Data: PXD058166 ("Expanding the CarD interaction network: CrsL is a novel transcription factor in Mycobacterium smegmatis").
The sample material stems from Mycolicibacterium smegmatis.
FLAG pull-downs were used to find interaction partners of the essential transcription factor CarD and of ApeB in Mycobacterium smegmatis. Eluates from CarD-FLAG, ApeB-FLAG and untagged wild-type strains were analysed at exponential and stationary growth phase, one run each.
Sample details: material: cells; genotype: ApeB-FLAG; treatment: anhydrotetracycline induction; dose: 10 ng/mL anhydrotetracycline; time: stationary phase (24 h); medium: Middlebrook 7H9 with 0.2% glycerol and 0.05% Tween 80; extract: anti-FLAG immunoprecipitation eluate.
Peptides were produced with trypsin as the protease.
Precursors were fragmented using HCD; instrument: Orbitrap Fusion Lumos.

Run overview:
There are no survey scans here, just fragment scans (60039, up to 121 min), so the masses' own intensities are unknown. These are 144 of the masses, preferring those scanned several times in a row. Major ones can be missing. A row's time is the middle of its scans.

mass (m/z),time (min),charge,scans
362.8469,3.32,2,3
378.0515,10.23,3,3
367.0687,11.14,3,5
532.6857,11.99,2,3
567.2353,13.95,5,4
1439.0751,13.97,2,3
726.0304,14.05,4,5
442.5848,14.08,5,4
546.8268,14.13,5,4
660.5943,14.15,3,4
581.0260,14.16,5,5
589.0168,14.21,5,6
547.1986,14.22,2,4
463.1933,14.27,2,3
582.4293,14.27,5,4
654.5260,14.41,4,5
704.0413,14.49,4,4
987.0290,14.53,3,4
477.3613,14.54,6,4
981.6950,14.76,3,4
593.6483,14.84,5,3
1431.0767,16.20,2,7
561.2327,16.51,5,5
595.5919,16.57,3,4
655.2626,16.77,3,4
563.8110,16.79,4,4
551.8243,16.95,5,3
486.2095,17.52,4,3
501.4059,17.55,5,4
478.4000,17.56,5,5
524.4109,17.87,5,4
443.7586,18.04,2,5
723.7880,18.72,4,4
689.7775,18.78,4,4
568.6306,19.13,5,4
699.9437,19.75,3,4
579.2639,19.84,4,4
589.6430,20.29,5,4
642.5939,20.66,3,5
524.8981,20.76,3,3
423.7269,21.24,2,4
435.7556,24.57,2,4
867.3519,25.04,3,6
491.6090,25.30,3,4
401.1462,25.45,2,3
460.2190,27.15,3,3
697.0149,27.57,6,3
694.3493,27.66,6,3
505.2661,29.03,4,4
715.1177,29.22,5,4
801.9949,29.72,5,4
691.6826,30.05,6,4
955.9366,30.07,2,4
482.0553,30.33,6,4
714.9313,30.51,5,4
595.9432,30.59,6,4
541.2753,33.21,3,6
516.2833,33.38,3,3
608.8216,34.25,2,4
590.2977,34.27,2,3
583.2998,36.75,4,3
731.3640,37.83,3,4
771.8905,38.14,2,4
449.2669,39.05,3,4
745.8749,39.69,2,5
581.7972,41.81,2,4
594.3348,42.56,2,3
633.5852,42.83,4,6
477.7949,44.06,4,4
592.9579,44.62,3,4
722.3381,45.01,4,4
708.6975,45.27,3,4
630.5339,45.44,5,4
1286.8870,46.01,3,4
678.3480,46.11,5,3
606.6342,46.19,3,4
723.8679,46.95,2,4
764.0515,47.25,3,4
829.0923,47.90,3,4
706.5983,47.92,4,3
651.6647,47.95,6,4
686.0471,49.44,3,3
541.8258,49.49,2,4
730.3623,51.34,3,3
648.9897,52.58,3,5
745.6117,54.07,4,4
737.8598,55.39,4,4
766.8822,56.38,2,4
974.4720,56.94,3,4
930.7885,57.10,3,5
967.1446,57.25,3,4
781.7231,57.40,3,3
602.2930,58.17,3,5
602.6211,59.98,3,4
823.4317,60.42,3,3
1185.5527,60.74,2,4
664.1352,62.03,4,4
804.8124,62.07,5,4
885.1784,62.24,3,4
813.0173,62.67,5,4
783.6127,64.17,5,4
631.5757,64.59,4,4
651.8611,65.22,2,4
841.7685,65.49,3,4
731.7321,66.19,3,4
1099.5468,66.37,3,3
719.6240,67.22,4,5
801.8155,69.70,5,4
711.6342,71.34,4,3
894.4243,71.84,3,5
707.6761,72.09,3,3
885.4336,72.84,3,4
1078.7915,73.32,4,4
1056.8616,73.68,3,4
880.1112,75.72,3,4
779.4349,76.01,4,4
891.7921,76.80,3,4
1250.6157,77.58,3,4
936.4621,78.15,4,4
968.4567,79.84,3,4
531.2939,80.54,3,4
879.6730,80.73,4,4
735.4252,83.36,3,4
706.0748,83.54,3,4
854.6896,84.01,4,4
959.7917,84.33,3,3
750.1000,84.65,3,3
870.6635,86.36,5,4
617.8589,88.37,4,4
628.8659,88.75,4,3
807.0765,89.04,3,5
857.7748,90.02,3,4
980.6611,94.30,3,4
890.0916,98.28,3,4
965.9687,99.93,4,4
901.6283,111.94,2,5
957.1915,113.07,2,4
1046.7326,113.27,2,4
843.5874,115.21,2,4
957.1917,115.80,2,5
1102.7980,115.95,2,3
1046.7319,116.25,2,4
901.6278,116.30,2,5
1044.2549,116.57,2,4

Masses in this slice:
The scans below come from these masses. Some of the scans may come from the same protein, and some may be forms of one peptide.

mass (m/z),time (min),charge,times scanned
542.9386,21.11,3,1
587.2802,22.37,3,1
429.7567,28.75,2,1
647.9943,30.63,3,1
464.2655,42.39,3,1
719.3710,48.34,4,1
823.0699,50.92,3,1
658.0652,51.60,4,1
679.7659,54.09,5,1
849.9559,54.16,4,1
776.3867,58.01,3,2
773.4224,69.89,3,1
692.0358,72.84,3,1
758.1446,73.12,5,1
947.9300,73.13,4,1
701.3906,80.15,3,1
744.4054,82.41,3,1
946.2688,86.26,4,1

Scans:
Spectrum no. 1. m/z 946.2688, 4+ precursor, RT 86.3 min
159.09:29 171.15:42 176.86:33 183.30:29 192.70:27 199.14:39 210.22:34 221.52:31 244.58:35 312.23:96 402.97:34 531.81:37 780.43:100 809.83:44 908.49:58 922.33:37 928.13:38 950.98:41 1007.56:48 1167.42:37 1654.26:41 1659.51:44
Candidate: VVILPISGIVNAAASMAHSATALGIMGAGTVQPAPTAAPR [about even]
Labelled peaks: 780.43: y(8); 908.49: y(9); 1007.56: y(10); 199.14: b(2); 312.23: b(3); 171.15: a(2)

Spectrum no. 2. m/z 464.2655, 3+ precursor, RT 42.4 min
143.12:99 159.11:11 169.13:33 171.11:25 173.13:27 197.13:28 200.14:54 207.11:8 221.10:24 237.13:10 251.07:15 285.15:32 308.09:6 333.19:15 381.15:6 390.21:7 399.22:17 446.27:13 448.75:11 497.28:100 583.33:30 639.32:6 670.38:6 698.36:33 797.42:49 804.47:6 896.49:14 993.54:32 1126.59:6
Candidate: GINIPVVDHITGR [almost certain]
Labelled peaks: 333.19: y(3); 446.27: y(4); 583.33: y(5); 698.36: y(6); 797.42: y(7); 399.22: y(7)++; 896.49: y(8); 448.75: y(8)++; 993.54: y(9); 497.28: y(9)++; 171.11: b(2); 285.15: b(3); 390.21: y(7)-H2O++; 143.12: a(2); 169.13: int PV-CO; 197.13: int PV

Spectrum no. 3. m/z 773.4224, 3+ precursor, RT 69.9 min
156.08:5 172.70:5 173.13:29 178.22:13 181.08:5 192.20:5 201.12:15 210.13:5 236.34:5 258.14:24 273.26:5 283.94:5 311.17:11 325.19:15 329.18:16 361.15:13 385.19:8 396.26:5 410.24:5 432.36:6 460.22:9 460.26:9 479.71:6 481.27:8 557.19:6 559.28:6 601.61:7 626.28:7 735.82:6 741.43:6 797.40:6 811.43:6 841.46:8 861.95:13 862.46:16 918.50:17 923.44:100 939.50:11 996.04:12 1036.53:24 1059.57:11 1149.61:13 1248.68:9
Candidate: SLGALGLLDTEVLLPGHGDVWR [highly likely]
Labelled peaks: 460.26: y(3); 385.19: y(6)++; 923.44: y(8); 1036.53: y(9); 1149.61: y(10); 1248.68: y(11); 797.40: y(14)++; 1059.57: y(20)++; 201.12: b(2); 258.14: b(3); 329.18: b(4); 311.17: b(4)-H2O; 481.27: b(6)-H2O; 173.13: a(2)

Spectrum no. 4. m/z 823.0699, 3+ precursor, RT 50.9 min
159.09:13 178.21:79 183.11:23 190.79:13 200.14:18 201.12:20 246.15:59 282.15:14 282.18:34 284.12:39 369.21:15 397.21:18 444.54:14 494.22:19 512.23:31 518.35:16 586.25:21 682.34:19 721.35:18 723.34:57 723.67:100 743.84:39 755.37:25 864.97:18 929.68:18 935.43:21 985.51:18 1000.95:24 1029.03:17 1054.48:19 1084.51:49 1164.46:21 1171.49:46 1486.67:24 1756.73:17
Candidate: ISVPADLDAVTTIGDEDHSGIDAR [highly likely]
Labelled peaks: 246.15: y(2); 755.37: y(7); 1171.49: y(11); 586.25: y(11)++; 1486.67: y(14); 743.84: y(14)++; 1084.51: y(21)++; 723.34: y(21)+++; 201.12: b(2); 183.11: b(2)-H2O; 282.18: b(3)-H2O; 284.12: int PAD; 397.21: int PADL; 512.23: int PADLD; 723.67: y(21)+++ isotope

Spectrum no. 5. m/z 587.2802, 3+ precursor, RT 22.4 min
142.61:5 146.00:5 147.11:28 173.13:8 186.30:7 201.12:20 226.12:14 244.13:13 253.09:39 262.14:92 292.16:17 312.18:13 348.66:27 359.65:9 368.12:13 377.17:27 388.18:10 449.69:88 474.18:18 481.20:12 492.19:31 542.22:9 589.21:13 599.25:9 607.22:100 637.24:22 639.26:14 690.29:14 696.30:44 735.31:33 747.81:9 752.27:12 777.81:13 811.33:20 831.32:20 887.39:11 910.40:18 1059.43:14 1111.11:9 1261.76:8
Candidate: VTTGQTYVVDPDGDHR [highly likely]
Labelled peaks: 312.18: y(2); 599.25: y(5); 696.30: y(6); 348.66: y(6)++; 811.33: y(7); 910.40: y(8); 201.12: b(2); 173.13: a(2)

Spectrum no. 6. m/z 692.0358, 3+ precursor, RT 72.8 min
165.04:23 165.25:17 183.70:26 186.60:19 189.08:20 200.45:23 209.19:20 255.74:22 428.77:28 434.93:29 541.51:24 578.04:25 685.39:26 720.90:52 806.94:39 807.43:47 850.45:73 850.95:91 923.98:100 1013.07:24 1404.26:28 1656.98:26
Candidate: AGVFSGDALADVDALLERVR [highly likely]
Labelled peaks: 428.77: y(7)++; 685.39: y(12)++; 720.90: y(13)++; 806.94: y(15)++; 850.45: y(16)++; 923.98: y(17)++; 807.43: y(15)++ isotope; 850.95: y(16)++ isotope

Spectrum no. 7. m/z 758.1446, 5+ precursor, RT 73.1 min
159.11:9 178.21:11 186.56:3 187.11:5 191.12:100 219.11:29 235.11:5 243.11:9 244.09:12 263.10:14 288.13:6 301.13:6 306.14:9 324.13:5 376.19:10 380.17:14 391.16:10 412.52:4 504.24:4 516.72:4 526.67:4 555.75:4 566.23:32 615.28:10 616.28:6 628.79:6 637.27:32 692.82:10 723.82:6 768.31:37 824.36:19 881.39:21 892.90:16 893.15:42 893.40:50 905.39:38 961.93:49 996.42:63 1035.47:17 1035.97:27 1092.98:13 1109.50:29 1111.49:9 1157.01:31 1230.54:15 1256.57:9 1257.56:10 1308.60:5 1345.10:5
Candidate: AFSVQYHPEAAGGPHDAEYLFDQFIDLMAGEHHS [highly likely]
Labelled peaks: 243.11: y(2); 380.17: y(3); 566.23: y(5); 637.27: y(6); 768.31: y(7); 881.39: y(8); 996.42: y(9); 1109.50: y(10); 1256.57: y(11); 628.79: y(11)++; 692.82: y(12)++; 961.93: y(16)++; 219.11: b(2); 306.14: b(3); 893.40: b(24)+++; 288.13: b(3)-H2O; 824.36: b(16)-NH3++; 191.12: a(2); 159.11: int SV-CO; 187.11: int SV; 235.11: int FS; 244.09: int DQ; 263.10: int FD; 301.13: int YH; 324.13: int HDA; 376.19: int LFD; 391.16: int FDQ; 504.24: int LFDQ; 1257.56: y(11) isotope

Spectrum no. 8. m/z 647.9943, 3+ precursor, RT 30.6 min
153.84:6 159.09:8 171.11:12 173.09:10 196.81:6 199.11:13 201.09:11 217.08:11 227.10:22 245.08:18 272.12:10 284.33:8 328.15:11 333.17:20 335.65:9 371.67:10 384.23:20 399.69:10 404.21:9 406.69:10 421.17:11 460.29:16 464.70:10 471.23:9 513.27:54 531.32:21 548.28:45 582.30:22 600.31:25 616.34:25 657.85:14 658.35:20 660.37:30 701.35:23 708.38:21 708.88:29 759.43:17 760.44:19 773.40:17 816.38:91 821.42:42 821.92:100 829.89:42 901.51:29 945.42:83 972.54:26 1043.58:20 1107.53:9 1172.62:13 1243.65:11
Candidate: VAITAQNHGFALEGEAGEK [more likely than not]
Labelled peaks: 404.21: y(4); 1107.53: y(11); 829.89: y(16)++; 171.11: b(2)
Looks chimeric with: RGVAESTDEPETAAEAAAAVEAGGKAK, charge 4, m/z 647.32; its peaks: 384.23: b(4); 460.29: y(5); 513.27: b(5); 531.32: y(6); 600.31: b(6); 660.37: y(7); 701.35: b(7); 759.43: y(8); 816.38: b(8); 901.51: y(10); 945.42: b(9); 972.54: y(11); 1043.58: y(12); 1172.62: y(13); 1243.65: y(14)

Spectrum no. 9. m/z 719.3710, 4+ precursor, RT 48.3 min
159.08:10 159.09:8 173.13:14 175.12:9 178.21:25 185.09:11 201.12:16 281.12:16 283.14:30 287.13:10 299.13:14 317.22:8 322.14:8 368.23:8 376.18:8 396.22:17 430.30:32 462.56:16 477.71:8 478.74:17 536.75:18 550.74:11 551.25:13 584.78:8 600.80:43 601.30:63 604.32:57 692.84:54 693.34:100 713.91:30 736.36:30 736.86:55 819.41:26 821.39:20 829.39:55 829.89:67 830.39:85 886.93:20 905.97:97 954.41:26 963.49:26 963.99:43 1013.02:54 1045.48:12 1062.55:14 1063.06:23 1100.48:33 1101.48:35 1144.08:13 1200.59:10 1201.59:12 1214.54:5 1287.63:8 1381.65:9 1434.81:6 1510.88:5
Candidate: VTTGQTYVVDPDGDHRFTVAAVDLGIK [highly likely]
Labelled peaks: 317.22: y(3); 430.30: y(4); 713.91: y(13)++; 905.97: y(17)++; 604.32: y(17)+++; 963.49: y(18)++; 1013.02: y(19)++; 1062.55: y(20)++; 1144.08: y(21)++; 201.12: b(2); 173.13: a(2); 287.13: int TGQ; 963.99: y(18)++ isotope; 1063.06: y(20)++ isotope
Looks chimeric with: AASPHSLC[+57.0215]EFIDASPSPFHVC[+57.0215]ATAAAR, charge 4, m/z 718.34; its peaks: 175.12: y(1); 819.41: y(8); 1100.48: b(10); 1200.59: y(11); 1287.63: y(12)

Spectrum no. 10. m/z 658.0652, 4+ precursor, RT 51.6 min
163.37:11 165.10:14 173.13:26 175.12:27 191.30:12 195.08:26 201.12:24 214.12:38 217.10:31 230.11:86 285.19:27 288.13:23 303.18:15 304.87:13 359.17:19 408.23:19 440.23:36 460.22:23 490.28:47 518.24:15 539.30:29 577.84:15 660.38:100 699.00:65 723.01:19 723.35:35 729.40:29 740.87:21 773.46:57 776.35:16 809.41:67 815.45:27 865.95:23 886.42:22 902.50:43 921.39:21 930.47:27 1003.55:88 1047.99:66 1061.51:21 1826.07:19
Candidate: TQFSAPDDEHEVVIMDYLVHQR [highly likely]
Labelled peaks: 175.12: y(1); 303.18: y(2); 440.23: y(3); 539.30: y(4); 815.45: y(6); 408.23: y(6)++; 930.47: y(7); 1061.51: y(8); 1047.99: y(17)++; 699.00: y(17)+++; 230.11: b(2); 776.35: b(20)+++; 359.17: b(3)-H2O
Looks chimeric with: AAAVTELGLPAFR, charge 2, m/z 658.37; its peaks: 214.12: b(3); 490.28: y(4); 660.38: y(6); 773.46: y(7); 902.50: y(8); 1003.55: y(9)

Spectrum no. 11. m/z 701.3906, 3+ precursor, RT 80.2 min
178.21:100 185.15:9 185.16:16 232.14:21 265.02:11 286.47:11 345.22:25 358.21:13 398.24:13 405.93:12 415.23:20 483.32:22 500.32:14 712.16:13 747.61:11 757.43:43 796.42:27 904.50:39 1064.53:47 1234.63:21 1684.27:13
Candidate: VLGAGIPLFGIC[+57.0215]FGNQILGR [highly likely]
Labelled peaks: 232.14: y(2); 345.22: y(3); 757.43: y(7); 904.50: y(8); 1064.53: y(9); 1234.63: y(11); 796.42: y(14)++; 398.24: b(5); 185.16: a(2); 358.21: int PLF; 415.23: int PLFG

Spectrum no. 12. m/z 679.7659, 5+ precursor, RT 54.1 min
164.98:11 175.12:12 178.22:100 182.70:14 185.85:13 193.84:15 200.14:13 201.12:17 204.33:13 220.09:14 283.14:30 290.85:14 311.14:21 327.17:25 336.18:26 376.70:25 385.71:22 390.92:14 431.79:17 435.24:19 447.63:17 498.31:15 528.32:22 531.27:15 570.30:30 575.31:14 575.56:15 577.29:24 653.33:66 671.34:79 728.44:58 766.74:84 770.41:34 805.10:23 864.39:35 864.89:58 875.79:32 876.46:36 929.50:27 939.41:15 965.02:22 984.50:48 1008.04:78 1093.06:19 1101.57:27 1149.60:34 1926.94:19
Candidate: RIDANTVVDLPWSAIDRFQQQNVTVAGRPK [highly likely]
Labelled peaks: 528.32: y(5); 728.44: y(7); 1008.04: y(18)++; 1149.60: y(20)++; 766.74: y(20)+++; 875.79: y(23)+++; 570.30: b(5); 671.34: b(6); 336.18: b(6)++; 770.41: b(7); 385.71: b(7)++; 435.24: b(8)++; 984.50: b(9); 653.33: b(6)-H2O; 327.17: b(6)-H2O++; 376.70: b(7)-H2O++; 201.12: int TV

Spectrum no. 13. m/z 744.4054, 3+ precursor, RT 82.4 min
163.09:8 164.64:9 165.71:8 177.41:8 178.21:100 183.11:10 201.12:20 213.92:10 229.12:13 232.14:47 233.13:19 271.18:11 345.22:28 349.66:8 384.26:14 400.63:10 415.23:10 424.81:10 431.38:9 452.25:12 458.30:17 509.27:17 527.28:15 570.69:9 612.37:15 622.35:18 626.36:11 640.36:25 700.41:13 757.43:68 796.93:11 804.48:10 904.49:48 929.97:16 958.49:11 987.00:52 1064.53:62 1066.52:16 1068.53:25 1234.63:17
Relative to scan 11, this peptide measures about 129.04 Da heavier. The peaks in common include that scan's y(2), y(3), y(7), y(8), y(9) and y(11). Moved by the same mass: scan 11's b(5) to 527.28 (b(6) here).
Candidate: EVLGAGIPLFGIC[+57.0215]FGNQILGR [almost certain]
Labelled peaks: 232.14: y(2); 345.22: y(3); 458.30: y(4); 700.41: y(6); 757.43: y(7); 904.49: y(8); 1064.53: y(9); 1234.63: y(11); 229.12: b(2); 527.28: b(6); 640.36: b(7); 452.25: b(5)-H2O; 509.27: b(6)-H2O; 622.35: b(7)-H2O; 201.12: a(2); 612.37: a(7); 415.23: int PLFG

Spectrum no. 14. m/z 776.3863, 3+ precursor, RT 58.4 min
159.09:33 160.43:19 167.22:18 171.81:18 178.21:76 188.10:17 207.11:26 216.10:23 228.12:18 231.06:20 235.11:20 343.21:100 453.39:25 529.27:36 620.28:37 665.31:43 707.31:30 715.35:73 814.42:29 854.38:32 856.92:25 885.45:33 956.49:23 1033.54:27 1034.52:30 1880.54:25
Candidate: NTESAFGHTGLVDIAVWADPAR [highly likely]
Labelled peaks: 343.21: y(3); 529.27: y(5); 715.35: y(6); 814.42: y(7); 885.45: y(8); 216.10: b(2); 665.31: b(13)++; 188.10: a(2); 159.09: immonium W

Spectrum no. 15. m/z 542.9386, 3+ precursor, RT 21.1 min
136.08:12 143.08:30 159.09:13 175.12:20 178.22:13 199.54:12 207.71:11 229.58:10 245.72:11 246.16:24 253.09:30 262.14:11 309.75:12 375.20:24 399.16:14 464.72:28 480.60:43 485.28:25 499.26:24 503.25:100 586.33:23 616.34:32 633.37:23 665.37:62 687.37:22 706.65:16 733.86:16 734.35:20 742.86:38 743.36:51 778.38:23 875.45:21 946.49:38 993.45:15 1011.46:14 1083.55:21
Candidate: AANTWHASTAIQEAR [almost certain]
Labelled peaks: 175.12: y(1); 246.16: y(2); 375.20: y(3); 503.25: y(4); 616.34: y(5); 687.37: y(6); 875.45: y(8); 946.49: y(9); 1083.55: y(10); 742.86: y(13)++; 778.38: y(14)++; 143.08: b(2); 1011.46: b(10); 733.86: y(13)-H2O++; 734.35: y(13)-NH3++; 993.45: b(10)-H2O; 159.09: immonium W; 743.36: y(13)++ isotope

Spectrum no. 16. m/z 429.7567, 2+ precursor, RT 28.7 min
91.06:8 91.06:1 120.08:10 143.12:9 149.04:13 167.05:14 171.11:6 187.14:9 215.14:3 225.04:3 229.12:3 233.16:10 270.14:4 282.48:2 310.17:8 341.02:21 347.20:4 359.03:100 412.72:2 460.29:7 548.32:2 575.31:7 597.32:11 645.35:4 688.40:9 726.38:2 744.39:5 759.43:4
Candidate: VALDIATR [almost certain]
Labelled peaks: 347.20: y(3); 460.29: y(4); 575.31: y(5); 688.40: y(6); 759.43: y(7); 171.11: b(2); 143.12: a(2)

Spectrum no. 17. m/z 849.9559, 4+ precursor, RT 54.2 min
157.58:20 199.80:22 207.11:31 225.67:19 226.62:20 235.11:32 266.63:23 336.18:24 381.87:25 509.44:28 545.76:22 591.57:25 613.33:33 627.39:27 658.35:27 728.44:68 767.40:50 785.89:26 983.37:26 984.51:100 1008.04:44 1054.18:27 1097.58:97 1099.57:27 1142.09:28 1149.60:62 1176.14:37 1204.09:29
Candidate: RIDANTVVDLPWSAIDRFQQQNVTVAGRPK via the M+2 peak [about even]
Labelled peaks: 627.39: y(6); 728.44: y(7); 1008.04: y(18)++; 1149.60: y(20)++; 336.18: b(6)++; 984.51: b(9); 1097.58: b(10); 1099.57: b(19)++

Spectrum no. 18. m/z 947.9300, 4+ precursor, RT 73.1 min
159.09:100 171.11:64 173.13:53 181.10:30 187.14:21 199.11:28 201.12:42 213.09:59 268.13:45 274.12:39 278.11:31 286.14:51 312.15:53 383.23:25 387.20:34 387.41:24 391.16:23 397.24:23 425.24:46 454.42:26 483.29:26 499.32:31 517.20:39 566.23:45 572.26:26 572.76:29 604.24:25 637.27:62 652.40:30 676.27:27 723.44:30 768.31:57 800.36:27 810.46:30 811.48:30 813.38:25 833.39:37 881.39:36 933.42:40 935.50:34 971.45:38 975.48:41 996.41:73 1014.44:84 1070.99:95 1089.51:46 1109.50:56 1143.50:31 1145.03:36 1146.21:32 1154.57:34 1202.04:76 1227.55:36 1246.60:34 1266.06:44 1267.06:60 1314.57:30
Candidate: AFSVQYHPEAAGGPHDAEYLFDQFIDLMAGEHHS via the M+2 peak [highly likely]
Labelled peaks: 566.23: y(5); 637.27: y(6); 768.31: y(7); 881.39: y(8); 996.41: y(9); 1109.50: y(10); 833.39: b(7); 1014.44: b(19)++; 1070.99: b(20)++; 1202.04: b(22)++; 1266.06: b(23)++; 1227.55: y(21)-H2O++; 387.20: b(4)-H2O; 391.16: int FDQ

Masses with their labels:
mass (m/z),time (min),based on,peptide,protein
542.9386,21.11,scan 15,AANTWHASTAIQEAR,acyl-CoA oxidase (A0R0Q9)
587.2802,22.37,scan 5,VTTGQTYVVDPDGDHR,carA
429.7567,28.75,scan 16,VALDIATR,acyl-CoA oxidase (A0R0Q9)
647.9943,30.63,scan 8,VAITAQNHGFALEGEAGEK (uncertain),"carA, if the peptide is right"
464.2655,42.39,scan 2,GINIPVVDHITGR,carA
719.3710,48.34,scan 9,VTTGQTYVVDPDGDHRFTVAAVDLGIK,carA
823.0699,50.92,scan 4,ISVPADLDAVTTIGDEDHSGIDAR,Beta-lactamase (A0R6J9)
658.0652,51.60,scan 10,TQFSAPDDEHEVVIMDYLVHQR,acyl-CoA oxidase (A0R0Q9)
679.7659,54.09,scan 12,RIDANTVVDLPWSAIDRFQQQNVTVAGRPK,Uncharacterized protein (I7G694)
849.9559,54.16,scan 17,RIDANTVVDLPWSAIDRFQQQNVTVAGRPK via the M+2 peak (uncertain),"Uncharacterized protein (I7G694), if the peptide is right"
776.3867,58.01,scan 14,NTESAFGHTGLVDIAVWADPAR,Beta-lactamase (A0R6J9)
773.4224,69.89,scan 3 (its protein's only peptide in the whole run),SLGALGLLDTEVLLPGHGDVWR,Metallo-beta-lactamase superfamily protein (A0QQJ3) (rests on one peptide)
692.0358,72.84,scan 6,AGVFSGDALADVDALLERVR,carA
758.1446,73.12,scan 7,AFSVQYHPEAAGGPHDAEYLFDQFIDLMAGEHHS,carA
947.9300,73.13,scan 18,AFSVQYHPEAAGGPHDAEYLFDQFIDLMAGEHHS via the M+2 peak,carA
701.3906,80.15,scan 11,VLGAGIPLFGIC[+57.0215]FGNQILGR,carA
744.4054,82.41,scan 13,EVLGAGIPLFGIC[+57.0215]FGNQILGR,carA
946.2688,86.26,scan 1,VVILPISGIVNAAASMAHSATALGIMGAGTVQPAPTAAPR (uncertain),"Uncharacterized protein (I7G694), if the peptide is right"

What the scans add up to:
- Scans 2, 5, 6, 7, 9, 11, 13 and 18: 7 peptides of Carbamoyl phosphate synthase small chain (carA, I7G8A7). These scans cover residues 139-158, 172-198, 253-273, 288-300 and 349-382 of its 382 residues. Scan 8 may belong here too.
- Scans 4 and 14: 2 peptides of Beta-lactamase (MSMEG_6575, A0R6J9). These scans cover residues 5-28 and 353-374 of its 409 residues.
- Scans 10, 15 and 16: 3 peptides of acyl-CoA oxidase (MSMEG_4474, A0R0Q9). These scans cover residues 295-302, 308-329 and 378-392 of its 640 residues.